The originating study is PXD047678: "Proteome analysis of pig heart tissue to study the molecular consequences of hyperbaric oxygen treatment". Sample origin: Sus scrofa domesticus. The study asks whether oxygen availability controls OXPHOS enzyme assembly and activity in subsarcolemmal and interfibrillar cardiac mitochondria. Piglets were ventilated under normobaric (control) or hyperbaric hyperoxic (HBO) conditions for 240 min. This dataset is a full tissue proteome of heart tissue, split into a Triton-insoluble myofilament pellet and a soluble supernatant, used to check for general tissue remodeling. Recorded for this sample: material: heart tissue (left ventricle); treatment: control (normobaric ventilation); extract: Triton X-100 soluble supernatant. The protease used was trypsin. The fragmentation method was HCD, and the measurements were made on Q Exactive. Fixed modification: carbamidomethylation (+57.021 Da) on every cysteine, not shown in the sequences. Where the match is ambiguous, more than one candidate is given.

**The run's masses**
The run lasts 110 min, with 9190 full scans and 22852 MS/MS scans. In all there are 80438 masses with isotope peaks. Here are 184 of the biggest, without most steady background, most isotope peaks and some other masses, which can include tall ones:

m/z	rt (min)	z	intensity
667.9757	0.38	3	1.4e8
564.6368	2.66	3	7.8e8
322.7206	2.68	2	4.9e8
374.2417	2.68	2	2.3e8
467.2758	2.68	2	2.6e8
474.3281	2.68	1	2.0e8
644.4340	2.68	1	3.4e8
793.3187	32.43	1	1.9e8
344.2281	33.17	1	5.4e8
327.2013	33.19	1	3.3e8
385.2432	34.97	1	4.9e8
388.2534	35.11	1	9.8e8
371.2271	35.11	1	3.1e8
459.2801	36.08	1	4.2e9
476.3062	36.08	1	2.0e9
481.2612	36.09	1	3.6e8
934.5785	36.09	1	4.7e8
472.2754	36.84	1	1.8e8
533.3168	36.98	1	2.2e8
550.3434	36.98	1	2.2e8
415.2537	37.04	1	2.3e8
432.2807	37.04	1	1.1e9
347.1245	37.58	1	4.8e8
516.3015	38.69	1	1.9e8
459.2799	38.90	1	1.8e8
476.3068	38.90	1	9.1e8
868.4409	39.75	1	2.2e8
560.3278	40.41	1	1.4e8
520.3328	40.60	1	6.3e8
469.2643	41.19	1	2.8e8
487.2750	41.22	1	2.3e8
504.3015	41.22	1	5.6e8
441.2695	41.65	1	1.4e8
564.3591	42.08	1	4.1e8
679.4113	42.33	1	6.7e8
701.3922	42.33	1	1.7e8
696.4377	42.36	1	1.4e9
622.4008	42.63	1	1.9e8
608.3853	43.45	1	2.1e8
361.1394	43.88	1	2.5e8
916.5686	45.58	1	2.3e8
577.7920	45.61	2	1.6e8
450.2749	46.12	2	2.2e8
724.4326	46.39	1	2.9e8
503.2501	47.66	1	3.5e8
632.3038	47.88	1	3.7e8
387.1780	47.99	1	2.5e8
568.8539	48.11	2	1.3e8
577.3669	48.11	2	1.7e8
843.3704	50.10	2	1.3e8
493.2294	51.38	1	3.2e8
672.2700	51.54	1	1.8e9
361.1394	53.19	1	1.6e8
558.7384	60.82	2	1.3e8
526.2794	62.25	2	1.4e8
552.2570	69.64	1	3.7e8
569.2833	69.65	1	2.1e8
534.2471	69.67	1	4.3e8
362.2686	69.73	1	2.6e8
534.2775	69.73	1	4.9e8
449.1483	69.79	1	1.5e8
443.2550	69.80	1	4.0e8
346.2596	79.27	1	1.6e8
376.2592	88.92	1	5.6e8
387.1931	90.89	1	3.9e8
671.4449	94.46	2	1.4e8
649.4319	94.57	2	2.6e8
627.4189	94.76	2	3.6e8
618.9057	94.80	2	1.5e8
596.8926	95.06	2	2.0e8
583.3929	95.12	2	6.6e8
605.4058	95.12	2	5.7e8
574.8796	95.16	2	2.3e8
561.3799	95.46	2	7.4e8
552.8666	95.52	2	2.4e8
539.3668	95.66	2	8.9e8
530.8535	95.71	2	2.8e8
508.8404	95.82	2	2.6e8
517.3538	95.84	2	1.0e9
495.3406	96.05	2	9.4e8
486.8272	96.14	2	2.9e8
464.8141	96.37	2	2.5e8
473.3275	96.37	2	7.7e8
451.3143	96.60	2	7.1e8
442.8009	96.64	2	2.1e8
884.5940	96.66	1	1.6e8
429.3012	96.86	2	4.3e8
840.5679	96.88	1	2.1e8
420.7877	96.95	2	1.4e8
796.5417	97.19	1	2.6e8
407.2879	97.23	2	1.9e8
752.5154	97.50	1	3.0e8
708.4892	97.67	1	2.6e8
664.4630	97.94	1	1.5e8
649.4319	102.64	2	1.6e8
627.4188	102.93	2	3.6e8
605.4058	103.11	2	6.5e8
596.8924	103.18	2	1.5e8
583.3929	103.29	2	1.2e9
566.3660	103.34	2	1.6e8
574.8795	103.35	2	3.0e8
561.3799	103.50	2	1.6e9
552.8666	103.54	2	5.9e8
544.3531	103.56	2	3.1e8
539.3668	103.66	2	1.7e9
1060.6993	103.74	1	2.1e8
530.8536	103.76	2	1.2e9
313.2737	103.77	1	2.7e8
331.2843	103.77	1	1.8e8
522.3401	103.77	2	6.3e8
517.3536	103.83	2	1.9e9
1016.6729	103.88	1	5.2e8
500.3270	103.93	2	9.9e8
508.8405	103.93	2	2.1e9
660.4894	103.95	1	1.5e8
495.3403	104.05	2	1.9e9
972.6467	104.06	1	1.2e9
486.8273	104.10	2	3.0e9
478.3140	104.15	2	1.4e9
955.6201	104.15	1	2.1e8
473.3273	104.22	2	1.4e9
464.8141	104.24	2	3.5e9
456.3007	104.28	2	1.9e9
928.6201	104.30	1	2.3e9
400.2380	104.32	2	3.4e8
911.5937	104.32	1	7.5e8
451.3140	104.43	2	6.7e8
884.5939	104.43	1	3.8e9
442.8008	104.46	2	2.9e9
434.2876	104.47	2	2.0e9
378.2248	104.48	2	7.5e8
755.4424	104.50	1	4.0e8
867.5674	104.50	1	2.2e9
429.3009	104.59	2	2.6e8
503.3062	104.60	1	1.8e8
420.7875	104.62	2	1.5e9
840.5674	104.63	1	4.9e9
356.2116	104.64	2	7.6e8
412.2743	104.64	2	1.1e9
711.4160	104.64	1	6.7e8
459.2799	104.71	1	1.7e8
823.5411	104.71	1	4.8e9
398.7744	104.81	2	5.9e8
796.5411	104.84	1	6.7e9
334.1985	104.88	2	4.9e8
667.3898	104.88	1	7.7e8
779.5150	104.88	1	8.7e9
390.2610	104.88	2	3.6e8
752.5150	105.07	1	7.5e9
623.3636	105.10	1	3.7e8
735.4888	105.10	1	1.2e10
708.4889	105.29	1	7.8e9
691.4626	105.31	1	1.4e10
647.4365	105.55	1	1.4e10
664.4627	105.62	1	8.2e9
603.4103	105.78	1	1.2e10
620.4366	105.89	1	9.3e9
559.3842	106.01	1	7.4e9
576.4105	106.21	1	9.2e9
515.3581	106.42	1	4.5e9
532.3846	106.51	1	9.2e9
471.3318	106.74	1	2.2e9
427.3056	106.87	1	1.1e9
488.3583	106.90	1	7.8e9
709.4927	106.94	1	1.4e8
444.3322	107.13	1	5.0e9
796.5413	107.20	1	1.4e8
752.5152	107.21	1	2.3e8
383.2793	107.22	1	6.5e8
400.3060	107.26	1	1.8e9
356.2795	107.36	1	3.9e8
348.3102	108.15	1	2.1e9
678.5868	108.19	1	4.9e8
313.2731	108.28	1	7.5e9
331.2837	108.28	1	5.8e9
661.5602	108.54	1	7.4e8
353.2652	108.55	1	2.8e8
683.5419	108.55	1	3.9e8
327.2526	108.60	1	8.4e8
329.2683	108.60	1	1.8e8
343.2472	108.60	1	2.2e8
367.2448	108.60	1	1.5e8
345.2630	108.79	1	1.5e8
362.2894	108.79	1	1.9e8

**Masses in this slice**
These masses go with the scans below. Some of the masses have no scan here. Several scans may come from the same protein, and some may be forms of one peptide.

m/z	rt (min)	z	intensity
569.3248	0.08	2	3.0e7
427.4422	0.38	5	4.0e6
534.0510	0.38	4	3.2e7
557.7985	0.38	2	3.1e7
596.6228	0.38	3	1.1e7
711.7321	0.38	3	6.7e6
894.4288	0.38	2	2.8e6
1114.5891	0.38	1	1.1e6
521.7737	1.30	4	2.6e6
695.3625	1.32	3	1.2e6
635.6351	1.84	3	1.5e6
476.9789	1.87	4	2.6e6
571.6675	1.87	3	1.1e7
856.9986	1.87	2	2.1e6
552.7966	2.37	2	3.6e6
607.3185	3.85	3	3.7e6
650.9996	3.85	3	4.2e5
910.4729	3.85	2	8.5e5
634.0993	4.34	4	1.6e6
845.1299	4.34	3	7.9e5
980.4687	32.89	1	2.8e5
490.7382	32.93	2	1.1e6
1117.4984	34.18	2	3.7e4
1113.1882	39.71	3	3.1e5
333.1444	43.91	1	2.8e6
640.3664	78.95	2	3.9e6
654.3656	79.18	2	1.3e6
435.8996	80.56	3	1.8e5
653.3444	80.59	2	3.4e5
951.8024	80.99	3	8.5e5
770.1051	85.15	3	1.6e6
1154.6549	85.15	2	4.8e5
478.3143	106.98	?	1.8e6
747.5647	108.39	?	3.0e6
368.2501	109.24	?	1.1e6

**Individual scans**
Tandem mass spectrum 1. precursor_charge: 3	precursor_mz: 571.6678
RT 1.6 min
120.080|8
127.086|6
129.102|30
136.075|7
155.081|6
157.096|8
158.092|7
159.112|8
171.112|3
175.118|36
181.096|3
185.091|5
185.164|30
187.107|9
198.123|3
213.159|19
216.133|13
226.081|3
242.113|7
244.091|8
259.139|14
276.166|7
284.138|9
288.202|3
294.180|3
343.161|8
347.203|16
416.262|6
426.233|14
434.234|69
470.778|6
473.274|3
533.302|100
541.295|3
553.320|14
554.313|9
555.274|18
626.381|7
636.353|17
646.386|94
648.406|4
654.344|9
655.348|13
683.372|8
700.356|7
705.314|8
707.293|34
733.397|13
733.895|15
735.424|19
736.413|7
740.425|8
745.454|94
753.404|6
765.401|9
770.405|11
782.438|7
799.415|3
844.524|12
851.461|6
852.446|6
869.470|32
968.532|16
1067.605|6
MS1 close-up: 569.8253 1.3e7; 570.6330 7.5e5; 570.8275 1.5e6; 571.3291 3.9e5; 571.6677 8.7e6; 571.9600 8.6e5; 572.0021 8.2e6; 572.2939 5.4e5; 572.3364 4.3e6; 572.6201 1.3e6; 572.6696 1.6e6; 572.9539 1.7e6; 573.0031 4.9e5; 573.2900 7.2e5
Peak assignments:
| m/z | ion |
|---|---|
| 175.12 | y1 +R |
| 276.17 | y2 +T |
| 347.20 | y3 +A |
| 434.23 | y4 +S |
| 533.30 | y5 +V |
| 646.39 | y6 +I |
| 745.45 | y7 +V |
| 844.52 | y8 +V |
| 187.11 | b2 +VS |
| 626.38 | b6 |
| 740.43 | b7 +N |
| 869.47 | b8 +E |
| 968.53 | b9 +V |
| 1067.61 | b10 +V |
| 158.09 | y1-NH3 |
| 259.14 | y2-NH3 |
| 851.46 | b8-H2O |
| 852.45 | b8-NH3 |
| 426.23 | b8-H2O++ |
| 159.11 | a2 |
| 185.16 | internal VI-CO |
| 198.12 | internal SK-H2O |
| 213.16 | internal VI |
| 216.13 | internal SK |
| 226.08 | internal NE-H2O |
| 244.09 | internal NE |
| 343.16 | internal NEV |
| 555.27 | internal PTLNE |
| 654.34 | internal PTLNEV |
Possible identities: {"VSKPTLNEVVIVSATR": 0.99}

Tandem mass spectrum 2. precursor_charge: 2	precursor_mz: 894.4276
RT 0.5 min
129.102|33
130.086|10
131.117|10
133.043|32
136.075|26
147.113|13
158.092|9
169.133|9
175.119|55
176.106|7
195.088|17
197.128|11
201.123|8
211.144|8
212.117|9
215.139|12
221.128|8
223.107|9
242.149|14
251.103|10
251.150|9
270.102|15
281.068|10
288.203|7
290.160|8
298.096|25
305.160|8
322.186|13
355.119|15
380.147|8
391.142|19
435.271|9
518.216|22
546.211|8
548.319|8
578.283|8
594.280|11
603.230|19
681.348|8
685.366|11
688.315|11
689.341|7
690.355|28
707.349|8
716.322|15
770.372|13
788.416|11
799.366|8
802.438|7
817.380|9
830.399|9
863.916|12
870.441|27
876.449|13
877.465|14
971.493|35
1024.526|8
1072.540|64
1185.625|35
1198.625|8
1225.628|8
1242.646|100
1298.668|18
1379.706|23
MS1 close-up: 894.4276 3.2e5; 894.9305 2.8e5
Peak assignments:
| m/z | ion |
|---|---|
| 175.12 | y1 +R |
| 322.19 | y2 +F |
| 435.27 | y3 +I |
| 685.37 | y5 +SY |
| 870.44 | y7 +GQ |
| 971.49 | y8 +T |
| 1072.54 | y9 +T |
| 1185.63 | y10 +L |
| 1242.65 | y11 +G |
| 1379.71 | y12 +H |
| 690.36 | y12++ |
| 770.37 | y13++ +C |
| 546.21 | b4 |
| 603.23 | b5 +G |
| 716.32 | b6 +L |
| 158.09 | y1-NH3 |
| 305.16 | y2-NH3 |
| 1225.63 | y11-NH3 |
| 681.35 | y12-H2O++ |
| 391.14 | b3-H2O |
| 221.13 | a2 |
| 518.22 | a4 |
| 195.09 | internal HG |
| 197.13 | internal LT-H2O |
| 215.14 | internal LT |
| 223.11 | internal SY-CO |
| 251.10 | internal SY |
| 270.10 | internal CH-CO |
| 298.10 | internal CH |
| 355.12 | internal CHG |
| 133.04 | imm C(cam) |
| 136.08 | imm Y |
Possible identities: {"FTCHGLTTGQSYIFR": 0.99}

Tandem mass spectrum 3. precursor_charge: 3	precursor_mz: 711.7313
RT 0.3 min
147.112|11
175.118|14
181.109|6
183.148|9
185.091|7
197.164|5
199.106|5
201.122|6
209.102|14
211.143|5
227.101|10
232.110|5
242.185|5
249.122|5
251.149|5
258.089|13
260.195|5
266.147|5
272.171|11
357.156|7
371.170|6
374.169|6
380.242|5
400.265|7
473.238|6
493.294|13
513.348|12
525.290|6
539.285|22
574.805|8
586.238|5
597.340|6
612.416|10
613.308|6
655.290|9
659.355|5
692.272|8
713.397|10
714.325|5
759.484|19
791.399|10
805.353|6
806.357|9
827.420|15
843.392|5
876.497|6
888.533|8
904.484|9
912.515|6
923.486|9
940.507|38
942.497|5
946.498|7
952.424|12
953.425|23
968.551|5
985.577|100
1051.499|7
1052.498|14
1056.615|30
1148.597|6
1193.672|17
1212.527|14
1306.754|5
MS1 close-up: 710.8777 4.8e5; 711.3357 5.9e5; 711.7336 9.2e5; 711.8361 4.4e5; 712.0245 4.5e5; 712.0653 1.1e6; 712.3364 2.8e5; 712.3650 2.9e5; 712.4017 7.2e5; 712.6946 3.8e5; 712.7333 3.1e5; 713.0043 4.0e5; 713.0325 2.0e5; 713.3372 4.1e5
Peak assignments:
| m/z | ion |
|---|---|
| 175.12 | y1 +R |
| 272.17 | y2 +P |
| 400.27 | y3 +K |
| 513.35 | y4 +I |
| 612.42 | y5 +V |
| 759.48 | y6 +F |
| 380.24 | y6++ |
| 888.53 | y7 +E |
| 985.58 | y8 +P |
| 493.29 | y8++ |
| 1056.62 | y9 +A |
| 1193.67 | y10 +H |
| 597.34 | y10++ |
| 1306.75 | y11 +L |
| 946.50 | y16++ |
| 242.19 | b2 +KL |
| 827.42 | b7 |
| 940.51 | b8 +L |
| 539.29 | b9++ +H |
| 1148.60 | b10 +A |
| 574.81 | b10++ |
| 968.55 | y8-NH3 |
| 923.49 | b8-NH3 |
| 912.52 | a8 |
| 181.11 | internal HA-CO |
| 199.11 | internal PE-CO |
| 209.10 | internal HA |
| 227.10 | internal PE |
| 251.15 | internal LH |
| 374.17 | internal PEF |
| 473.24 | internal PEFV |
Possible identities: {"KLNEDNLLHAPEFVIKPR": 0.99}

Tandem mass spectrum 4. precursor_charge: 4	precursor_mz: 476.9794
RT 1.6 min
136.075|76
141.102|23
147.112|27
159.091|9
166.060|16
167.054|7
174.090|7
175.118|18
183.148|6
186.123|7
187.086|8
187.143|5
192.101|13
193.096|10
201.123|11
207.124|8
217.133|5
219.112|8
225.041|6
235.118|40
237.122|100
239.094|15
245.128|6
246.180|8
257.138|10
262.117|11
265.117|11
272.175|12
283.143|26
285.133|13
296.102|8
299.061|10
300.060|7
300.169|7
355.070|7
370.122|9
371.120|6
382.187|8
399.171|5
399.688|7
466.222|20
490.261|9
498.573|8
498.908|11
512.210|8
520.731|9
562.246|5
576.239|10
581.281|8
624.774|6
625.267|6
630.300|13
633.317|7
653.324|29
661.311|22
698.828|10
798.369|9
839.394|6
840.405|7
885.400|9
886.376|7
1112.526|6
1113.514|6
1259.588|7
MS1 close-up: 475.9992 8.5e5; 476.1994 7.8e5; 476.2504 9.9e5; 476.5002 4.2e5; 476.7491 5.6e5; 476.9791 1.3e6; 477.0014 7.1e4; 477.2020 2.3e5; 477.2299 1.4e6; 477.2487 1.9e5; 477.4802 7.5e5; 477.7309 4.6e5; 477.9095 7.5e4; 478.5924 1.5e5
Peak assignments:
| m/z | ion |
|---|---|
| 147.11 | y1 +K |
| 246.18 | y2 +V |
| 661.31 | y6 |
| 798.37 | y7 +H |
| 399.69 | y7++ |
| 885.40 | y8 +S |
| 1112.53 | y10 +NL |
| 1259.59 | y11 +F |
| 630.30 | y11++ |
| 698.83 | y12++ +H |
| 466.22 | y12+++ |
| 498.57 | y13+++ +P |
| 265.12 | b2 +TY |
| 237.12 | a2 |
| 382.19 | internal FPH |
| 136.08 | imm Y |
| 498.91 | y13+++ iso1 |
Possible identities: {"TYFPHFNLSHGS[Formyl]DQVK": 0.85}

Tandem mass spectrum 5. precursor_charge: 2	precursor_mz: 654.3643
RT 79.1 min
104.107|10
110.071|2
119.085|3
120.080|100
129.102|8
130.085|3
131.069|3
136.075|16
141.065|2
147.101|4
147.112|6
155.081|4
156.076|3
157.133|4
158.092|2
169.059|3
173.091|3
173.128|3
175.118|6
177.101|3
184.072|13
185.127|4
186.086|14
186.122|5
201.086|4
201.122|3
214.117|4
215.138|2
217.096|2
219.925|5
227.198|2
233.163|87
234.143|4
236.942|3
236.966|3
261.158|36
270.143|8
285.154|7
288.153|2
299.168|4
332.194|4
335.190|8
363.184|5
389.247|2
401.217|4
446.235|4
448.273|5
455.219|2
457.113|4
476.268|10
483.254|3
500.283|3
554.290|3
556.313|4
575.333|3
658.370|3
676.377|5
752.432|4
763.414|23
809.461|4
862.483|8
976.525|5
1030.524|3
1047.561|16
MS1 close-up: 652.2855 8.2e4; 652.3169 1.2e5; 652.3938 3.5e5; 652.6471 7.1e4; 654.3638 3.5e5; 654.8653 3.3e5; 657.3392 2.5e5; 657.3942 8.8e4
Peak assignments:
| m/z | ion |
|---|---|
| 147.11 | y1 +K |
| 234.14 | y2 +S |
| 363.18 | y3 +T[Formyl] |
| 476.27 | y4 +L |
| 575.33 | y5 +V |
| 676.38 | y6 +T |
| 763.41 | y7 +S |
| 862.48 | y8 +V |
| 976.53 | y9 +N |
| 1047.56 | y10 +A |
| 261.16 | b2 +FL |
| 332.19 | b3 +A |
| 446.24 | b4 +N |
| 129.10 | y1-H2O |
| 130.09 | y1-NH3 |
| 658.37 | y6-H2O |
| 1030.52 | y10-NH3 |
| 233.16 | a2 |
| 157.13 | internal LA-CO |
| 158.09 | internal AN-CO |
| 173.13 | internal TV-CO |
| 185.13 | internal LA |
| 186.09 | internal AN |
| 186.12 | internal NV-CO |
| 201.12 | internal TV |
| 214.12 | internal NV |
| 270.14 | internal VST-H2O |
| 285.15 | internal ANV |
| 288.15 | internal VST |
| 299.17 | internal LAN |
| 120.08 | imm F |
Possible identities: {"FLANVSTVLT[Formyl]SK": 0.70, "FLANVSTVLTS[Formyl]K": 0.10}

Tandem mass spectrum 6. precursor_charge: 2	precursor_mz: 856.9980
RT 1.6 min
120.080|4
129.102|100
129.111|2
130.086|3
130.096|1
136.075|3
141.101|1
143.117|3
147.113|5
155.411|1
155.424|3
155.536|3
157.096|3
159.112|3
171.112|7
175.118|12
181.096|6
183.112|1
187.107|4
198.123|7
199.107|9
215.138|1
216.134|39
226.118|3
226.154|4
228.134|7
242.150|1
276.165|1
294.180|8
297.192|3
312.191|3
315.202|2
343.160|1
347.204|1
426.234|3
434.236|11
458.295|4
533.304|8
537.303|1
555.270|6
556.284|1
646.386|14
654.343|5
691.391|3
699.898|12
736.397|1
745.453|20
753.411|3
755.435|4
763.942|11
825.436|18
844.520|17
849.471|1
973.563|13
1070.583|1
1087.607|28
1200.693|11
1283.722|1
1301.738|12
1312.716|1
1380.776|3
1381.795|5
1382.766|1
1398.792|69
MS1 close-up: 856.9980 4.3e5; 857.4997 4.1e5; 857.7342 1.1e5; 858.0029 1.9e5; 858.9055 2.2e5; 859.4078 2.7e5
Same neutral mass as scan 1, in a different charge state and at about the same time. Shared peaks include scan 1's y1, y2, y3, y4, y5, y6, y7 and y8.
Peak assignments:
| m/z | ion |
|---|---|
| 175.12 | y1 +R |
| 276.17 | y2 +T |
| 347.20 | y3 +A |
| 434.24 | y4 +S |
| 533.30 | y5 +V |
| 646.39 | y6 +I |
| 745.45 | y7 +V |
| 844.52 | y8 +V |
| 973.56 | y9 +E |
| 1087.61 | y10 +N |
| 1200.69 | y11 +L |
| 1301.74 | y12 +T |
| 1398.79 | y13 +P |
| 699.90 | y13++ |
| 763.94 | y14++ +K |
| 187.11 | b2 +VS |
| 315.20 | b3 +K |
| 1070.58 | y10-NH3 |
| 1283.72 | y12-H2O |
| 1380.78 | y13-H2O |
| 691.39 | y13-NH3++ |
| 755.44 | y14-NH3++ |
| 297.19 | b3-H2O |
| 426.23 | b8-H2O++ |
| 159.11 | a2 |
| 171.11 | internal PT-CO |
| 181.10 | internal PT-H2O |
| 198.12 | internal SK-H2O |
| 199.11 | internal PT |
| 215.14 | internal TL |
| 216.13 | internal SK |
| 226.15 | internal KP |
| 228.13 | internal LN |
| 294.18 | internal PTL-H2O |
| 312.19 | internal PTL |
| 343.16 | internal NEV |
| 654.34 | internal PTLNEV |
Possible identities: {"VSKPTLNEVVIVSATR": 0.99}

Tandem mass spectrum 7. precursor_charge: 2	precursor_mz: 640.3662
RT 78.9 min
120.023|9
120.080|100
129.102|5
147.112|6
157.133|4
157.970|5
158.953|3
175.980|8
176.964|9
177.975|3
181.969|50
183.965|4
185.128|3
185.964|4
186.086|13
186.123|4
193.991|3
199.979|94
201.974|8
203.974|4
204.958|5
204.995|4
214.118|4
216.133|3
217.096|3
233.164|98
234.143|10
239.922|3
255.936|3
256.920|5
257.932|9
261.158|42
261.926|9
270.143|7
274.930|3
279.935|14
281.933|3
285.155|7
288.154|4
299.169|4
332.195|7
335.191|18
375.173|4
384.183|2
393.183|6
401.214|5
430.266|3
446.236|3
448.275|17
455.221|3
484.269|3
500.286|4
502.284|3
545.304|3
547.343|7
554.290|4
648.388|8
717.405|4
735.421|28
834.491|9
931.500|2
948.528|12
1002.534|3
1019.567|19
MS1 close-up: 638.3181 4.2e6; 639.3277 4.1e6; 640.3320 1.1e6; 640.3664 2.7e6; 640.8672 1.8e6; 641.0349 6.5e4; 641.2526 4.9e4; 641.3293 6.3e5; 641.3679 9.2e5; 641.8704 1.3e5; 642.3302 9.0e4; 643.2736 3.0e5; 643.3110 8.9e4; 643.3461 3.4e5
Peak assignments:
| m/z | ion |
|---|---|
| 147.11 | y1 +K |
| 234.14 | y2 +S |
| 335.19 | y3 +T |
| 448.28 | y4 +L |
| 547.34 | y5 +V |
| 648.39 | y6 +T |
| 735.42 | y7 +S |
| 834.49 | y8 +V |
| 948.53 | y9 +N |
| 1019.57 | y10 +A |
| 261.16 | b2 +FL |
| 332.20 | b3 +A |
| 446.24 | b4 +N |
| 545.30 | b5 +V |
| 129.10 | y1-H2O |
| 216.13 | y2-H2O |
| 430.27 | y4-H2O |
| 717.41 | y7-H2O |
| 931.50 | y9-NH3 |
| 1002.53 | y10-NH3 |
| 233.16 | a2 |
| 157.13 | internal LA-CO |
| 185.13 | internal LA |
| 186.09 | internal AN |
| 186.12 | internal NV-CO |
| 214.12 | internal NV |
| 270.14 | internal VST-H2O |
| 285.16 | internal ANV |
| 288.15 | internal VST |
| 299.17 | internal LAN |
| 120.08 | imm F |
Possible identities: {"FLANVSTVLTSK": 0.99}

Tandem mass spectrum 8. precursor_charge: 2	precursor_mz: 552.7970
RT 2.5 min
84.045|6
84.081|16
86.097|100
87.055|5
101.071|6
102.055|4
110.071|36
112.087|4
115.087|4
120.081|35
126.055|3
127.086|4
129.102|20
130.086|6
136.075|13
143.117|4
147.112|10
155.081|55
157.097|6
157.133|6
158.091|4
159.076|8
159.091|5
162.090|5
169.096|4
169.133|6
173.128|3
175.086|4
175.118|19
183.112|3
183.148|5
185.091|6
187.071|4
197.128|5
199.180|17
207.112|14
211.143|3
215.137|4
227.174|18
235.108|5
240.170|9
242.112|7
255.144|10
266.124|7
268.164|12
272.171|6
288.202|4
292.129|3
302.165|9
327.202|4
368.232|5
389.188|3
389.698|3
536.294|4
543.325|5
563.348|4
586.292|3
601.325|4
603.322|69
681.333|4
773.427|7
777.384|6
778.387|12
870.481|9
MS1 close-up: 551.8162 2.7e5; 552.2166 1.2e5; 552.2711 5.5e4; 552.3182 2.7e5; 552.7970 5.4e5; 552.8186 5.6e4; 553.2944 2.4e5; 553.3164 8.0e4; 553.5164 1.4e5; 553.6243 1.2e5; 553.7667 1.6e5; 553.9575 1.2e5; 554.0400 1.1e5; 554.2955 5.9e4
Peak assignments:
| m/z | ion |
|---|---|
| 175.12 | y1 +R |
| 272.17 | y2 +P |
| 603.32 | y5 +PAY |
| 302.17 | y5++ |
| 773.43 | y7 +GI |
| 870.48 | y8 +P |
| 235.11 | b2 +FS |
| 158.09 | y1-NH3 |
| 255.14 | y2-NH3 |
| 586.29 | y5-NH3 |
| 207.11 | a2 |
| 127.09 | internal PG-CO |
| 155.08 | internal PG |
| 157.10 | internal SP-CO |
| 169.10 | internal PA |
| 183.15 | internal IP-CO |
| 185.09 | internal SP |
| 211.14 | internal IP |
| 242.11 | internal SPG |
| 268.16 | internal PGI |
| 86.10 | imm L/I |
| 112.09 | imm R-NH3 |
| 120.08 | imm F |
| 136.08 | imm Y |
Possible identities: {"FSPGIPAYPR": 0.99}

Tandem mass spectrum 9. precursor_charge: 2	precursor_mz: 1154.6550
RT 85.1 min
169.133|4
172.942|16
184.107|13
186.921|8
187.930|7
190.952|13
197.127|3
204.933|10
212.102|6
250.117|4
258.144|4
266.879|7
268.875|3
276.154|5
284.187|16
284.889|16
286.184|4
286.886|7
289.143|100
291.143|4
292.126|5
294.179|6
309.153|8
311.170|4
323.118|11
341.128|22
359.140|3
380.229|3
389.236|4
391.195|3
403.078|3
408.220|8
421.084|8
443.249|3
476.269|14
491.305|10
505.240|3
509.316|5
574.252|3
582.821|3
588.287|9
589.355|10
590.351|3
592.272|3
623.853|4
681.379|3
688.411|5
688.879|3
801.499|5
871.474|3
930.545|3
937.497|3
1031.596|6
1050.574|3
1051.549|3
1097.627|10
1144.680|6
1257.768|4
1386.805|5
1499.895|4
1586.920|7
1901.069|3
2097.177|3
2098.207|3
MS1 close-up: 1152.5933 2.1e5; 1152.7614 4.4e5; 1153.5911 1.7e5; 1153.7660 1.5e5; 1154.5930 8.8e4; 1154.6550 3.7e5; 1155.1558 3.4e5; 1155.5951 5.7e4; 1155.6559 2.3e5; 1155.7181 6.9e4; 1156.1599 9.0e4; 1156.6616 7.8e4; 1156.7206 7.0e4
Peak assignments:
| m/z | ion |
|---|---|
| 276.15 | y2 +EK |
| 389.24 | y3 +L |
| 476.27 | y4 +S |
| 589.36 | y5 +I |
| 688.41 | y6 +V |
| 801.50 | y7 +L |
| 930.55 | y8 +E |
| 1031.60 | y9 +T |
| 1144.68 | y10 +L |
| 1257.77 | y11 +L |
| 1386.81 | y12 +E |
| 1499.90 | y13 +L |
| 1586.92 | y14 +S |
| 1901.07 | y17 +NSL |
| 2097.18 | y19 +PV |
| 1097.63 | y20++ +P |
| 212.10 | b2 +NP |
| 309.15 | b3 +P |
| 408.22 | b4 +V |
| 1051.55 | b10 |
| 258.14 | y2-H2O |
| 291.14 | b3-H2O |
| 292.13 | b3-NH3 |
| 391.20 | b4-NH3 |
| 505.24 | b5-NH3 |
| 592.27 | b6-NH3 |
| 184.11 | a2 |
| 380.23 | a4 |
| 294.18 | internal PPV |
| 311.17 | internal PVN |
| 443.25 | internal LSLE |
Possible identities: {"NPPVNSLSLELLTELVISLEK": 0.99}

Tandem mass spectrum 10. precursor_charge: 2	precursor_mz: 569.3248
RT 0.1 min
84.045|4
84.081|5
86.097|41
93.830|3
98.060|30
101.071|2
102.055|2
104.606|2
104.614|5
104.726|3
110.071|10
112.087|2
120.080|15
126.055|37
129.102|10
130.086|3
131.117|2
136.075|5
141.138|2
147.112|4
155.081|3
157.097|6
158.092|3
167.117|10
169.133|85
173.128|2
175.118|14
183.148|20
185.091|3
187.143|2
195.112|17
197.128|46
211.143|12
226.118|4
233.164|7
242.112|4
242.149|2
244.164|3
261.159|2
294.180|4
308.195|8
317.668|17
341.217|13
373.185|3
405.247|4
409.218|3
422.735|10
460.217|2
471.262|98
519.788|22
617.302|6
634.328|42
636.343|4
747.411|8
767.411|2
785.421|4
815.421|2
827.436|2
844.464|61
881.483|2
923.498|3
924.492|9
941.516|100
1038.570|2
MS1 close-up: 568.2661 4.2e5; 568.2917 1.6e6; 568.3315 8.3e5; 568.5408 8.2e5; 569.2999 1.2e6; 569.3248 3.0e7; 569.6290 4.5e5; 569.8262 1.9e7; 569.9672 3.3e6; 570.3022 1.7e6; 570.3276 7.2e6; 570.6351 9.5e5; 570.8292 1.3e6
Peak assignments:
| m/z | ion |
|---|---|
| 175.12 | y1 +R |
| 409.22 | y3 +FS |
| 634.33 | y5 +PQ |
| 317.67 | y5++ |
| 747.41 | y6 +L |
| 844.46 | y7 +P |
| 422.74 | y7++ |
| 941.52 | y8 +P |
| 471.26 | y8++ |
| 1038.57 | y9 +P |
| 519.79 | y9++ |
| 197.13 | b2 +VP |
| 294.18 | b3 +P |
| 158.09 | y1-NH3 |
| 617.30 | y5-NH3 |
| 827.44 | y7-NH3 |
| 923.50 | y8-H2O |
| 924.49 | y8-NH3 |
| 169.13 | a2 |
| 167.12 | internal PP-CO |
| 183.15 | internal PL-CO |
| 195.11 | internal PP |
| 211.14 | internal PL |
| 226.12 | internal PQ |
| 308.20 | internal PPL |
| 373.19 | internal PQF |
| 405.25 | internal PPPL |
| 460.22 | internal PQFS |
| 84.05 | imm Q-NH3 |
| 86.10 | imm L/I |
| 101.07 | imm Q |
| 112.09 | imm R-NH3 |
| 120.08 | imm F |
Possible identities: {"VPPPLPQFSR": 0.99}

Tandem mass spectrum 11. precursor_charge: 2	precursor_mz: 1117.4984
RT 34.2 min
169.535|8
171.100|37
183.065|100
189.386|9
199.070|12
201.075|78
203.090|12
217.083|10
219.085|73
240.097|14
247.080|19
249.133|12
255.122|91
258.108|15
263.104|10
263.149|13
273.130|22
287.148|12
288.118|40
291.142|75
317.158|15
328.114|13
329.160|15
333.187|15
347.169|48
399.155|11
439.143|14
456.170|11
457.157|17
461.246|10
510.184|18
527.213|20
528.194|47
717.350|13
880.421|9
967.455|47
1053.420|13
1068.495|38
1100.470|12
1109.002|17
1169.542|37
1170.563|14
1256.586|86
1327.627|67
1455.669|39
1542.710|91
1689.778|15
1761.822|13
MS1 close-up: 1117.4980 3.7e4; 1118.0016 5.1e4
Peak assignments:
| m/z | ion |
|---|---|
| 333.19 | y3 +ASR |
| 461.25 | y4 +Q |
| 880.42 | y7 +YQQ |
| 967.46 | y8 +S |
| 1068.50 | y9 +T |
| 1169.54 | y10 +T |
| 1256.59 | y11 +S |
| 1327.63 | y12 +A |
| 1455.67 | y13 +Q |
| 1542.71 | y14 +S |
| 1689.78 | y15 +F |
| 258.11 | b2 +QE |
| 240.10 | b2-H2O |
| 328.11 | b3-NH3 |
| 456.17 | b4-H2O |
| 457.16 | b4-NH3 |
| 527.21 | b5-H2O |
| 528.19 | b5-NH3 |
| 199.07 | internal ES-H2O |
| 217.08 | internal ES |
| 288.12 | internal SEA |
Possible identities: {"QESEAFSQASTTSYQQQASR": 0.99}

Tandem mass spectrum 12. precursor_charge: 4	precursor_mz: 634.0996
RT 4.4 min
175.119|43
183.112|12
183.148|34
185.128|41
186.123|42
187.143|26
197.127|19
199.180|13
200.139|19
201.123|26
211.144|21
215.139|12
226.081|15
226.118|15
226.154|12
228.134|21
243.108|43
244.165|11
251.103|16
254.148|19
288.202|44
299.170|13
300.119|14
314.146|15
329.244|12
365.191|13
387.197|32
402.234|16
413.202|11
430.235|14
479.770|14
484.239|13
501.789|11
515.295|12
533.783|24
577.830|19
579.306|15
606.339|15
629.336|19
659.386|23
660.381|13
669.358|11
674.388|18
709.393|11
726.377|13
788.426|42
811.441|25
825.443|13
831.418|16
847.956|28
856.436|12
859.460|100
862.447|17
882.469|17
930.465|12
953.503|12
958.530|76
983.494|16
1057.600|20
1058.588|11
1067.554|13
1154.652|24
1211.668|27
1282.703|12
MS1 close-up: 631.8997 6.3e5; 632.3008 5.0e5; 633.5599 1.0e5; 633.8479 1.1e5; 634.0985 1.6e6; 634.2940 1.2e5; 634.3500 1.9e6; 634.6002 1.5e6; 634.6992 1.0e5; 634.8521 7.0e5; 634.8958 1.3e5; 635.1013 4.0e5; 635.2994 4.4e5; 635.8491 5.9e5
Peak assignments:
| m/z | ion |
|---|---|
| 402.23 | y4 |
| 659.39 | y6 +TR |
| 788.43 | y7 +E |
| 859.46 | y8 +A |
| 430.24 | y8++ |
| 958.53 | y9 +V |
| 479.77 | y9++ |
| 1057.60 | y10 +V |
| 1154.65 | y11 +P |
| 577.83 | y11++ |
| 1211.67 | y12 +G |
| 606.34 | y12++ |
| 1282.70 | y13 +A |
| 847.96 | y17++ |
| 185.13 | b2 +AI |
| 299.17 | b3 +N |
| 226.12 | internal AGP |
| 228.13 | internal AGV |
| 254.15 | internal GPV |
| 300.12 | internal PSD |
| 314.15 | internal NQA |
| 387.20 | internal ETR |
| 413.20 | internal PSDL |
| 484.24 | internal PSDLA |
Possible identities: {"AINQAGVGKPSDLAGPVVAETRPGTK": 0.99}

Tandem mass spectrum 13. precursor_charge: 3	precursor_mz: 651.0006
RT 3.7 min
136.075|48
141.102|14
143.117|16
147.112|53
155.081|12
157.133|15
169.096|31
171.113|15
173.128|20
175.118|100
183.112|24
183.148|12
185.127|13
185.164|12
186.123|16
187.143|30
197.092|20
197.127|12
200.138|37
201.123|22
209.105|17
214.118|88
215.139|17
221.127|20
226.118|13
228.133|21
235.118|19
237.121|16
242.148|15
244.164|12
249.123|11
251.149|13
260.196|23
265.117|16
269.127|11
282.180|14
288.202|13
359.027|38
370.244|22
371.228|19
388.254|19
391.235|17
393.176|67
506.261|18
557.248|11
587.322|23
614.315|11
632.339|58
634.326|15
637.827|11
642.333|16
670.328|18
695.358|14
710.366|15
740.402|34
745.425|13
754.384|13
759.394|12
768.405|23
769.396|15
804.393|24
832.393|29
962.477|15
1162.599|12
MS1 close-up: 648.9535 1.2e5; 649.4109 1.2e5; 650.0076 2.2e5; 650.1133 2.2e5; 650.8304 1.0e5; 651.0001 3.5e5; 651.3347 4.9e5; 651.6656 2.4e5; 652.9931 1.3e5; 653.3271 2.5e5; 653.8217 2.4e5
Peak assignments: no assignments
Possible identities: none found

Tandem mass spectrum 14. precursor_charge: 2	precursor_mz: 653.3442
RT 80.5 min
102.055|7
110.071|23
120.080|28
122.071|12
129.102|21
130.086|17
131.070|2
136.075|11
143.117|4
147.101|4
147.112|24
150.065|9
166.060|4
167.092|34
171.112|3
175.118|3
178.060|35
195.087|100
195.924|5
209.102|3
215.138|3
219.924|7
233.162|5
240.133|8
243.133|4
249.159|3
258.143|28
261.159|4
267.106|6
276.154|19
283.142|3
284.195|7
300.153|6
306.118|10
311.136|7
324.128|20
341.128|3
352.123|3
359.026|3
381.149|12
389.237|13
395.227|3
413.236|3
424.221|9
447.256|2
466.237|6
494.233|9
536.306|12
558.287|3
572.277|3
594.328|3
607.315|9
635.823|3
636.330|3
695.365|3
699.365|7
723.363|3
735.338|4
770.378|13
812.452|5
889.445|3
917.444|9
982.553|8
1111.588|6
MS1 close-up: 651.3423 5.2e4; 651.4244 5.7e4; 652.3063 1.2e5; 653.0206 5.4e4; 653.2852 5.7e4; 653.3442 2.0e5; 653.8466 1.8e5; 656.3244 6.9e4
Peak assignments:
| m/z | ion |
|---|---|
| 147.11 | y1 +K |
| 276.15 | y2 +E |
| 389.24 | y3 +I |
| 536.31 | y4 +F |
| 699.37 | y5 +Y |
| 812.45 | y6 +L |
| 982.55 | y8 +GI |
| 1111.59 | y9 +E |
| 195.09 | b2 +GH |
| 324.13 | b3 +E |
| 381.15 | b4 +G |
| 494.23 | b5 +I |
| 607.32 | b6 +L |
| 770.38 | b7 +Y |
| 917.44 | b8 +F |
| 129.10 | y1-H2O |
| 130.09 | y1-NH3 |
| 258.14 | y2-H2O |
| 306.12 | b3-H2O |
| 167.09 | a2 |
| 466.24 | a5 |
| 889.45 | a8 |
| 143.12 | internal GI-CO |
| 171.11 | internal GI |
| 215.14 | internal IE-CO |
| 233.16 | internal FI-CO |
| 243.13 | internal IE |
| 261.16 | internal FI |
| 267.11 | internal HE |
| 283.14 | internal YF-CO |
| 284.20 | internal GIL |
| 300.15 | internal EGI |
| 311.14 | internal YF |
| 413.24 | internal EGIL |
| 424.22 | internal LYF |
| 447.26 | internal GILY |
| 102.06 | imm E |
| 110.07 | imm H |
| 120.08 | imm F |
| 136.08 | imm Y |
Possible identities: {"GHEGILYFIEK": 0.99}

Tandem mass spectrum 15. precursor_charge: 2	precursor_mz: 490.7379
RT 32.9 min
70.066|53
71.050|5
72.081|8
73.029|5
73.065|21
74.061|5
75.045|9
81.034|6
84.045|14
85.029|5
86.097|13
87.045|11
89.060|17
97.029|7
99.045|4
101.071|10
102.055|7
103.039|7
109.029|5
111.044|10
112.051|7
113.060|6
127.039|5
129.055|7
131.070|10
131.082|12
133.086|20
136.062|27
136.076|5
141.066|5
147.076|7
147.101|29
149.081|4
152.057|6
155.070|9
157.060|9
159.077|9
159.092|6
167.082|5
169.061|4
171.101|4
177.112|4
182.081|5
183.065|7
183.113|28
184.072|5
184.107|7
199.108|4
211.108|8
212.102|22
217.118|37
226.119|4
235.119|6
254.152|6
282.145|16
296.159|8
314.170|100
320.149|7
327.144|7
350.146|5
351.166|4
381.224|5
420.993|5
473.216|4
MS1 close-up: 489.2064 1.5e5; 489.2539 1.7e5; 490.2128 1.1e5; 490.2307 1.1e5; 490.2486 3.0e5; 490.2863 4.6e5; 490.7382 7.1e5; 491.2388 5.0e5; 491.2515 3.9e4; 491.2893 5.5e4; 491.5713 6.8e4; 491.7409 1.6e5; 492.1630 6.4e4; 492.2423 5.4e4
Peak assignments:
| m/z | ion |
|---|---|
| 217.12 | y2 +PT |
| 314.17 | y3 +P |
| 211.11 | b2 +[Gln->pyro-Glu]-QV |
| 282.15 | b3 +A |
| 102.06 | y1-H2O |
| 199.11 | y2-H2O |
| 296.16 | y3-H2O |
| 351.17 | b4-H2O |
| 84.05 | a1 |
| 183.11 | a2 |
| 254.15 | a3 |
| 131.08 | internal AS-CO |
| 141.07 | internal AS-H2O |
| 159.08 | internal AS |
| 184.11 | internal PN-CO |
| 212.10 | internal PN |
| 70.07 | imm P |
| 72.08 | imm V |
| 74.06 | imm T |
| 101.07 | imm Q |
Possible identities: {"[Gln->pyro-Glu]-QVASSPNPPT": 0.90}

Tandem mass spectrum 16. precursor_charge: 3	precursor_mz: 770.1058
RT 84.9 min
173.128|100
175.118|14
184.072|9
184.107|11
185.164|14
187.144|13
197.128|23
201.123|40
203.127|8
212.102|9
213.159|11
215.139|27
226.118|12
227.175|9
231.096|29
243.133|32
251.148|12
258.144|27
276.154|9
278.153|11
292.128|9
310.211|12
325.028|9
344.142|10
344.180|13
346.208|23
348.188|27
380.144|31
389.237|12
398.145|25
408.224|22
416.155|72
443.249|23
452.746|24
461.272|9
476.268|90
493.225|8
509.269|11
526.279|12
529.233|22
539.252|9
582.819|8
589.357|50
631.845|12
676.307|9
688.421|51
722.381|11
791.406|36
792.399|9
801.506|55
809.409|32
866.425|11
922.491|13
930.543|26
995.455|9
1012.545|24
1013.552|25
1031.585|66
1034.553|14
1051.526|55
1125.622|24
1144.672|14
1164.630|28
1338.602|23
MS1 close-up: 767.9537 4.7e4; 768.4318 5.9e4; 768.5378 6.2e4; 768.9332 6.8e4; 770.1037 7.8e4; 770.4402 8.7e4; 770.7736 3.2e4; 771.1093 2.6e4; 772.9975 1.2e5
Same neutral mass as scan 9, in a different charge state and at about the same time. Recurring here: that scan's y3, y4, y5, y6, y7, y8, y9 and y10.
Peak assignments:
| m/z | ion |
|---|---|
| 276.15 | y2 +EK |
| 389.24 | y3 +L |
| 476.27 | y4 +S |
| 589.36 | y5 +I |
| 688.42 | y6 +V |
| 801.51 | y7 +L |
| 930.54 | y8 +E |
| 1031.59 | y9 +T |
| 1144.67 | y10 +L |
| 212.10 | b2 +NP |
| 408.22 | b4 +PV |
| 722.38 | b7 +NSL |
| 809.41 | b8 +S |
| 922.49 | b9 +L |
| 1051.53 | b10 +E |
| 1164.63 | b11 +L |
| 258.14 | y2-H2O |
| 292.13 | b3-NH3 |
| 791.41 | b8-H2O |
| 792.40 | b8-NH3 |
| 184.11 | a2 |
| 173.13 | internal SL-CO |
| 185.16 | internal LV-CO |
| 187.14 | internal LT-CO |
| 197.13 | internal PV |
| 201.12 | internal SL |
| 213.16 | internal LV |
| 215.14 | internal LT |
| 227.18 | internal LL |
| 231.10 | internal TE |
| 243.13 | internal LE |
| 344.18 | internal LTE |
| 443.25 | internal LSLE |
Possible identities: {"NPPVNSLSLELLTELVISLEK": 0.99}

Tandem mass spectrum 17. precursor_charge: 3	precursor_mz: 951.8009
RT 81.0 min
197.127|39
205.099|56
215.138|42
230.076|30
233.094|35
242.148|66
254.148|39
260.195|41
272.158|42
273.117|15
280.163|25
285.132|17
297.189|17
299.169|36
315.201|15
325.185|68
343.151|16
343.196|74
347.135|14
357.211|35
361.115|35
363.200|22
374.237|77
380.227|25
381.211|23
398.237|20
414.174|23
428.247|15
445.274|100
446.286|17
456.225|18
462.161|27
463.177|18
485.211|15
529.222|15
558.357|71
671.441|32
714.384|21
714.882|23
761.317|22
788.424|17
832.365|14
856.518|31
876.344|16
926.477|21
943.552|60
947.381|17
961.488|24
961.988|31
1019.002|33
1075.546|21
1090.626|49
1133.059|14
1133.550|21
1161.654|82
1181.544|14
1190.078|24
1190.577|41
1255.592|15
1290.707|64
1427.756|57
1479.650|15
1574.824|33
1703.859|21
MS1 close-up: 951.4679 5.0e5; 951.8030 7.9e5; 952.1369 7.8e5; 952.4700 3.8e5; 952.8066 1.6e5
Peak assignments:
| m/z | ion |
|---|---|
| 260.20 | y2 +LK |
| 374.24 | y3 +N |
| 445.27 | y4 +A |
| 558.36 | y5 +L |
| 671.44 | y6 +I |
| 856.52 | y8 +GQ |
| 943.55 | y9 +S |
| 1090.63 | y10 +F |
| 1161.65 | y11 +A |
| 1290.71 | y12 +E |
| 1427.76 | y13 +H |
| 714.38 | y13++ |
| 1574.82 | y14 +F |
| 1703.86 | y15 +E |
| 961.49 | y17++ +AF |
| 1019.00 | y18++ +D |
| 1075.55 | y19++ +I |
| 1133.06 | y20++ +D |
| 1190.08 | y21++ +N |
| 1255.59 | y22++ +M |
| 242.15 | b3 +AGL |
| 343.20 | b4 +T |
| 357.21 | y3-NH3 |
| 428.25 | y4-NH3 |
| 325.19 | b4-H2O |
| 456.23 | b5-H2O |
| 315.20 | a4 |
| 197.13 | internal LT-H2O |
| 205.10 | internal TM-CO |
| 215.14 | internal LT |
| 230.08 | internal ND |
| 233.09 | internal TM |
| 254.15 | internal GLT-H2O |
| 272.16 | internal GLT |
| 273.12 | internal SGQ |
| 285.13 | internal FH |
| 299.17 | internal GQI |
| 347.14 | internal TMN |
| 361.12 | internal MND |
| 414.17 | internal EFH |
| 462.16 | internal TMND |
| 463.18 | internal DAFE |
| 485.21 | internal FHEA |
| 714.88 | y13++ iso1 |
| 961.99 | y17++ iso1 |
| 1190.58 | y21++ iso1 |
Possible identities: {"AGLTMNDIDAFEFHEAFSGQILANLK picked at isotope +1": 0.95}

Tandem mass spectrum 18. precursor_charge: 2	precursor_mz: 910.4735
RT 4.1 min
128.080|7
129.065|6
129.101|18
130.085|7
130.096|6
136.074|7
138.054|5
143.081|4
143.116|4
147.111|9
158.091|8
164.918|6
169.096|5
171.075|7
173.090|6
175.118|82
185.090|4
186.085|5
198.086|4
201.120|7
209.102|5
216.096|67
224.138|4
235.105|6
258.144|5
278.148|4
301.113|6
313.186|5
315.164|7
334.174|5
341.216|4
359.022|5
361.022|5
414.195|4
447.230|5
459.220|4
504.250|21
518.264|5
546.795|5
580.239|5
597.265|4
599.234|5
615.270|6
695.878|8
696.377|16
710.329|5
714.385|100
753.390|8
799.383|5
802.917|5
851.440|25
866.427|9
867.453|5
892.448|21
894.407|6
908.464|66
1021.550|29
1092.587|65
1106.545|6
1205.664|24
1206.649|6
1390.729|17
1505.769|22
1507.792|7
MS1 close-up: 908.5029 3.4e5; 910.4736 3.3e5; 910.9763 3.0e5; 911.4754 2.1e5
Peak assignments:
| m/z | ion |
|---|---|
| 175.12 | y1 +R |
| 447.23 | y5 |
| 504.25 | y6 +G |
| 714.39 | y8 +PL |
| 851.44 | y9 +H |
| 908.46 | y10 +G |
| 1021.55 | y11 +L |
| 1092.59 | y12 +A |
| 546.80 | y12++ |
| 1205.66 | y13 +I |
| 1390.73 | y16 +GGA |
| 695.88 | y16++ |
| 1505.77 | y17 +N[Deamidated] |
| 753.39 | y17++ |
| 802.92 | y18++ +V |
| 216.10 | b2 +TN |
| 315.16 | b3 +V |
| 615.27 | b7 |
| 799.38 | b9 +IA |
| 1106.55 | b12 +LGH |
| 158.09 | y1-NH3 |
| 696.38 | y8-H2O |
| 198.09 | b2-H2O |
| 597.27 | b7-H2O |
| 129.07 | internal GA |
| 186.09 | internal GGA |
| 301.11 | internal N[Deamidated]GGA |
| 313.19 | internal GAIA |
Possible identities: {"TNVN[Deamidated]GGAIALGHPLGGSGAR": 0.99}

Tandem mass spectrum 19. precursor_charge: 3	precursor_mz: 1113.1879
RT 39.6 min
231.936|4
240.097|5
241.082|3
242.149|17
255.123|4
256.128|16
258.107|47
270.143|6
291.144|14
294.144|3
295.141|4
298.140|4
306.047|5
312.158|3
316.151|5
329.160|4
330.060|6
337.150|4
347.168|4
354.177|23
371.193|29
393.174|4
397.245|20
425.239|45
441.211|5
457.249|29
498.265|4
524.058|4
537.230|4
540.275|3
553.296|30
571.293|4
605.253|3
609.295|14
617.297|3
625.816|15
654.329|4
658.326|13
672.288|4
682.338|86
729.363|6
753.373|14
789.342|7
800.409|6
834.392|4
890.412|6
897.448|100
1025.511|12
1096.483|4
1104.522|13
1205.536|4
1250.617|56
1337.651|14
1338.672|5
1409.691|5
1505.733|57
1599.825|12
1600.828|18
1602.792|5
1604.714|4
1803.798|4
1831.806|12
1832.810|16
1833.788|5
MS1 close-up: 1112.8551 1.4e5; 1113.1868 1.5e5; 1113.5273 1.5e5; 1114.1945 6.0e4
Peak assignments:
| m/z | ion |
|---|---|
| 457.25 | y4 |
| 571.29 | y5 +N |
| 658.33 | y6 +S |
| 729.36 | y7 +A |
| 800.41 | y8 +A |
| 897.45 | y9 +P |
| 1025.51 | y10 +Q |
| 1250.62 | y12 +PQ |
| 625.82 | y12++ |
| 1337.65 | y13 +S |
| 1505.73 | y15 +PA |
| 753.37 | y15++ |
| 393.17 | b4 |
| 1104.52 | b11 |
| 1831.81 | b18 |
| 617.30 | y12-NH3++ |
| 256.13 | internal PAS |
| 354.18 | internal PQQ |
| 441.21 | internal SPQQ |
| 609.30 | internal PASPQQ |
| 1832.81 | b18 iso1 |
Possible identities: {"FSASSTVSSHITM[Oxidation]SSSAFPASPQQPAASNPGQR picked at isotope +1": 0.90}

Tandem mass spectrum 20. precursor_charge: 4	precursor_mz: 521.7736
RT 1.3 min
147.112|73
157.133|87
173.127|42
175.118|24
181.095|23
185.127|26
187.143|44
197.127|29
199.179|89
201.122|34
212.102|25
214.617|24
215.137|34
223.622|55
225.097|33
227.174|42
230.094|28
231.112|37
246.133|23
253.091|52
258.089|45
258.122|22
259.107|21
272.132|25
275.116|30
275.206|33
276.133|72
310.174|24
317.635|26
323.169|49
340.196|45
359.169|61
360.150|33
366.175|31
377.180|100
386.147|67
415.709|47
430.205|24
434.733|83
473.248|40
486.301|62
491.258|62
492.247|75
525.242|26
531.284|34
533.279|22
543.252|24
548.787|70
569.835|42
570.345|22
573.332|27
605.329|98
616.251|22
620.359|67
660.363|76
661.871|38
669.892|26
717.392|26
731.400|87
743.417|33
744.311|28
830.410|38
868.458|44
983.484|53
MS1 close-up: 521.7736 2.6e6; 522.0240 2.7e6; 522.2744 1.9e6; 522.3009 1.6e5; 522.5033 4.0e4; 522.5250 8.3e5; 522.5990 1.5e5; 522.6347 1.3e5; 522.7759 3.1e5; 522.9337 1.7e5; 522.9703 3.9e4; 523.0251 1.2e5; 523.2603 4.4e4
Peak assignments:
| m/z | ion |
|---|---|
| 147.11 | y1 +K |
| 275.21 | y2 +K |
| 486.30 | y4 +PN |
| 573.33 | y5 +S |
| 660.36 | y6 +S |
| 731.40 | y7 +A |
| 868.46 | y8 +H |
| 434.73 | y8++ |
| 983.48 | y9 +D |
| 492.25 | y9++ |
| 548.79 | y10++ +I |
| 605.33 | y11++ +L |
| 661.87 | y12++ +L |
| 276.13 | b2 +QF |
| 377.18 | b3 +T |
| 717.39 | y13-NH3++ |
| 258.12 | b2-H2O |
| 259.11 | b2-NH3 |
| 359.17 | b3-H2O |
| 360.15 | b3-NH3 |
| 616.25 | b5-H2O |
| 744.31 | b6-H2O |
| 199.18 | internal LL-CO |
| 212.10 | internal PN |
| 225.10 | internal DH-CO |
| 227.17 | internal LL |
| 230.09 | internal PC-CO |
| 253.09 | internal DH |
| 258.09 | internal PC |
| 340.20 | internal PNK |
| 366.18 | internal IDH |
| 386.15 | internal PCQ |
Possible identities: {"QFTPCQLLIDHASSPNKK": 0.90}

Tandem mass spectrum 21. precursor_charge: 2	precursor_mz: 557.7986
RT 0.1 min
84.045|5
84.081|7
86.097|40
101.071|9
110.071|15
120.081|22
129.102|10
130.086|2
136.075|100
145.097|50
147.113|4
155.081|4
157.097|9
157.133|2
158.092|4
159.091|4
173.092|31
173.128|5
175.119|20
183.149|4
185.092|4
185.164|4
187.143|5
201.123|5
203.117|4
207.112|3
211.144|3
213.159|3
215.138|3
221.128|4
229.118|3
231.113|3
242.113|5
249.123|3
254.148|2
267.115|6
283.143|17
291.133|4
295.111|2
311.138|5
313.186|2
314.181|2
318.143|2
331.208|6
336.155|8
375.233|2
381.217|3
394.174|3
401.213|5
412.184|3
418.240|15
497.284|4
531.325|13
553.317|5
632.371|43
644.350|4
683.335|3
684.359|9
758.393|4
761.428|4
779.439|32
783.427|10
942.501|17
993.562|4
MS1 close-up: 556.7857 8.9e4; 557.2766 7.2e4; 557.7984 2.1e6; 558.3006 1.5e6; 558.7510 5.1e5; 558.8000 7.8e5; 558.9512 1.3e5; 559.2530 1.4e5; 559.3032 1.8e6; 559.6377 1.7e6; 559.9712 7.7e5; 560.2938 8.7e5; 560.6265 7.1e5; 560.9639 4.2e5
Peak assignments:
| m/z | ion |
|---|---|
| 175.12 | y1 +R |
| 331.21 | y3 +GV |
| 418.24 | y4 +S |
| 531.33 | y5 +I |
| 632.37 | y6 +T |
| 779.44 | y7 +F |
| 942.50 | y8 +Y |
| 173.09 | b2 +TA |
| 336.16 | b3 +Y |
| 158.09 | y1-NH3 |
| 314.18 | y3-NH3 |
| 401.21 | y4-NH3 |
| 761.43 | y7-H2O |
| 381.22 | y7-H2O++ |
| 155.08 | b2-H2O |
| 318.14 | b3-H2O |
| 145.10 | a2 |
| 129.10 | internal GV-CO |
| 157.10 | internal GV |
| 173.13 | internal IS-CO |
| 187.14 | internal TI-CO |
| 201.12 | internal IS |
| 215.14 | internal TI |
| 221.13 | internal FT-CO |
| 231.11 | internal FT-H2O |
| 249.12 | internal FT |
| 283.14 | internal YF-CO |
| 311.14 | internal YF |
| 394.17 | internal YFT-H2O |
| 412.18 | internal YFT |
| 86.10 | imm L/I |
| 120.08 | imm F |
| 136.08 | imm Y |
Possible identities: {"TAYFTISGVR": 0.99}

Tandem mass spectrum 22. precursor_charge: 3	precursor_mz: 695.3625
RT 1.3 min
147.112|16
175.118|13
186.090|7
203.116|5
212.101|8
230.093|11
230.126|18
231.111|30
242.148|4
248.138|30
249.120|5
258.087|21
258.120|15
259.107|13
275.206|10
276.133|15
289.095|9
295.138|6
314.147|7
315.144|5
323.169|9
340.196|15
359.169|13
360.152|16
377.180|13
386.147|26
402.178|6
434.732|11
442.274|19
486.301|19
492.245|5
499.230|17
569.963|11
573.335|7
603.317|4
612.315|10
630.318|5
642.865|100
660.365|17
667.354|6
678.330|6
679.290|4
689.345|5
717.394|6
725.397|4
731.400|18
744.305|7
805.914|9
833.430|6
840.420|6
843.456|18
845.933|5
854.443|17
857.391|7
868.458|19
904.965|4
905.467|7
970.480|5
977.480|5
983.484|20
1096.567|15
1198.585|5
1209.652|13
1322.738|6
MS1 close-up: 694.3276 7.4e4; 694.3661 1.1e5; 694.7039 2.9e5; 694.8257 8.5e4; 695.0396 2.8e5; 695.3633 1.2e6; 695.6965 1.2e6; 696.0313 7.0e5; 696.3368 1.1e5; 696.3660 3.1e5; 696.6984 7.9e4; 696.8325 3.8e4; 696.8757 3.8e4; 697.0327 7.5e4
The same neutral mass as scan 20, at another charge and at about the same time. The peaks in common include scan 20's y4, y5, y6, y7, y8, y8++, y9 and y9++.
Peak assignments:
| m/z | ion |
|---|---|
| 147.11 | y1 +K |
| 275.21 | y2 +K |
| 486.30 | y4 +PN |
| 573.34 | y5 +S |
| 660.37 | y6 +S |
| 731.40 | y7 +A |
| 868.46 | y8 +H |
| 434.73 | y8++ |
| 983.48 | y9 +D |
| 492.25 | y9++ |
| 1096.57 | y10 +I |
| 1209.65 | y11 +L |
| 1322.74 | y12 +L |
| 805.91 | y14++ +CQ |
| 854.44 | y15++ +P |
| 569.96 | y15+++ |
| 904.97 | y16++ +T |
| 276.13 | b2 +QF |
| 377.18 | b3 +T |
| 845.93 | y15-NH3++ |
| 258.12 | b2-H2O |
| 259.11 | b2-NH3 |
| 359.17 | b3-H2O |
| 360.15 | b3-NH3 |
| 744.31 | b6-H2O |
| 857.39 | b7-H2O |
| 970.48 | b8-H2O |
| 1198.59 | b10-H2O |
| 248.14 | a2 |
| 689.35 | parent-H2O+++ |
| 212.10 | internal PN |
| 230.09 | internal PC-CO |
| 231.11 | internal FT-H2O |
| 242.15 | internal QL |
| 249.12 | internal FT |
| 258.09 | internal PC |
| 289.10 | internal CQ |
| 340.20 | internal PNK |
| 386.15 | internal PCQ |
| 402.18 | internal CQL |
| 499.23 | internal PCQL |
| 612.32 | internal PCQLL |
| 725.40 | internal PCQLLI |
| 905.47 | y16++ iso1 |
Possible identities: {"QFTPCQLLIDHASSPNKK": 0.90}

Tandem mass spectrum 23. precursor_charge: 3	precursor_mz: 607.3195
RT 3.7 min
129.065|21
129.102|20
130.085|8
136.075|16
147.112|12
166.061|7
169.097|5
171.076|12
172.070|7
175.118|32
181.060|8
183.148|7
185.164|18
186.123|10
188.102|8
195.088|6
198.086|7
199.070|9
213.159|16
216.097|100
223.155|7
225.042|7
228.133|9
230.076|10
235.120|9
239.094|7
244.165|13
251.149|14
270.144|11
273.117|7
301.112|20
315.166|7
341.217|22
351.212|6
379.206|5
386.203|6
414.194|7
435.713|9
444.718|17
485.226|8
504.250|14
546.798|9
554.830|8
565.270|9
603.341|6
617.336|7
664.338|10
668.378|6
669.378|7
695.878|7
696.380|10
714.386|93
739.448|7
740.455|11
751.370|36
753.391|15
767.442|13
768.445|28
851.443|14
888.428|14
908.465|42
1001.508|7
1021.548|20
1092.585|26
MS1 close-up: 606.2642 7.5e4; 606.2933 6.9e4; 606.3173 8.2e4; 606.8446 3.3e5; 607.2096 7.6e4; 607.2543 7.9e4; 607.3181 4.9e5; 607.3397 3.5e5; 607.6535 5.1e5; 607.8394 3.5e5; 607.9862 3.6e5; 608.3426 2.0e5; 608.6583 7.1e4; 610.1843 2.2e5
Same neutral mass as scan 18, at another charge and at about the same time. Recurring here: that scan's y8, y9, y10, y11, y12, y12++, y16++ and y17++.
Peak assignments:
| m/z | ion |
|---|---|
| 175.12 | y1 +R |
| 504.25 | y6 |
| 617.34 | y7 +L |
| 714.39 | y8 +P |
| 851.44 | y9 +H |
| 908.47 | y10 +G |
| 1021.55 | y11 +L |
| 1092.59 | y12 +A |
| 546.80 | y12++ |
| 603.34 | y13++ +I |
| 695.88 | y16++ +GGA |
| 753.39 | y17++ +N[Deamidated] |
| 216.10 | b2 +TN |
| 315.17 | b3 +V |
| 696.38 | y8-H2O |
| 198.09 | b2-H2O |
| 199.07 | b2-NH3 |
| 188.10 | a2 |
| 129.07 | internal GA |
| 195.09 | internal GH |
| 228.13 | internal LGG |
| 230.08 | internal N[Deamidated]GG |
| 273.12 | internal GSGA |
| 301.11 | internal N[Deamidated]GGA |
| 379.21 | internal ALGH |
Possible identities: {"TNVN[Deamidated]GGAIALGHPLGGSGAR": 0.90}

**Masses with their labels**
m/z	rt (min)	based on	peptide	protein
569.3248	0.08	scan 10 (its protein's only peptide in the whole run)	VPPPLPQFSR	CKMT2 (rests on one peptide)
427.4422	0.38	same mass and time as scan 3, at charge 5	KLNEDNLLHAPEFVIKPR	MYOM1
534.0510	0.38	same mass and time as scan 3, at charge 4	KLNEDNLLHAPEFVIKPR	MYOM1
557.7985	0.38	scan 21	TAYFTISGVR	MYOM1
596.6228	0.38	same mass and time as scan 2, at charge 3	FTCHGLTTGQSYIFR	MYOM1
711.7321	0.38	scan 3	KLNEDNLLHAPEFVIKPR	MYOM1
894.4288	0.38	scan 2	FTCHGLTTGQSYIFR	MYOM1
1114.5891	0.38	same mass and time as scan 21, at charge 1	TAYFTISGVR	MYOM1
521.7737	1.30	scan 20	QFTPCQLLIDHASSPNKK	HADHA
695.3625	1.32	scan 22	QFTPCQLLIDHASSPNKK	HADHA
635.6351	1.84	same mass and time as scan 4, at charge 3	TYFPHFNLSHGS[Formyl]DQVK	HBA (or a close relative)
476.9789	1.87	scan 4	TYFPHFNLSHGS[Formyl]DQVK	HBA (or a close relative)
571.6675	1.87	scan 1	VSKPTLNEVVIVSATR	ACAT1
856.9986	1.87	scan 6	VSKPTLNEVVIVSATR	ACAT1
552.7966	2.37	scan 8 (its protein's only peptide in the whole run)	FSPGIPAYPR	COQ10A (rests on one peptide)
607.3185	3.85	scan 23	TNVN[Deamidated]GGAIALGHPLGGSGAR	ACAA2
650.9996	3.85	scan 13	no label	-
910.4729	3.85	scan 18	TNVN[Deamidated]GGAIALGHPLGGSGAR	ACAA2
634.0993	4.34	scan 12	AINQAGVGKPSDLAGPVVAETRPGTK	MYOM1
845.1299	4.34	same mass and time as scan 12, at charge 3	AINQAGVGKPSDLAGPVVAETRPGTK	MYOM1
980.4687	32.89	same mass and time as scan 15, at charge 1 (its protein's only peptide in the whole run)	[Gln->pyro-Glu]-QVASSPNPPT	DNPH1 (rests on one peptide)
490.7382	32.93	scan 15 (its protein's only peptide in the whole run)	[Gln->pyro-Glu]-QVASSPNPPT	DNPH1 (rests on one peptide)
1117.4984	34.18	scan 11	QESEAFSQASTTSYQQQASR	MYOM1
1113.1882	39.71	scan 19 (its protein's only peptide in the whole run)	FSASSTVSSHITM[Oxidation]SSSAFPASPQQPAASNPGQR picked at isotope +1	MYOT (rests on one peptide)
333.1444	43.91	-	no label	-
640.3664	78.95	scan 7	FLANVSTVLTSK	HBA (or a close relative)
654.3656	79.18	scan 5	FLANVSTVLT[Formyl]SK (uncertain)	HBA (or a close relative), if the peptide is right
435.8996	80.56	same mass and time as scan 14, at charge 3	GHEGILYFIEK	MYOM1
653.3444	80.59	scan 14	GHEGILYFIEK	MYOM1
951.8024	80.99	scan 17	AGLTMNDIDAFEFHEAFSGQILANLK picked at isotope +1	LCTHIO
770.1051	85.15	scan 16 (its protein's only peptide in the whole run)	NPPVNSLSLELLTELVISLEK	ECI1 (rests on one peptide)
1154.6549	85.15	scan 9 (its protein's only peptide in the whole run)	NPPVNSLSLELLTELVISLEK	ECI1 (rests on one peptide)
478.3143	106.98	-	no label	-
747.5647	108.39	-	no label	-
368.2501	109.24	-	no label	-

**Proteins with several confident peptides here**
- Scans 2, 3, 11, 12, 14 and 21: 6 peptides of Myomesin-1 (MYOM1, A0A480KXA1). These scans cover residues 57-76, 235-252, 633-643, 764-778, 1085-1110 and 1596-1605 of its 1656 residues.
- Scans 4 and 7: 2 peptides of Hemoglobin subunit alpha (HBA, P01965). These scans cover residues 41-56 and 128-139 of its 141 residues. Scan 5 may belong here too.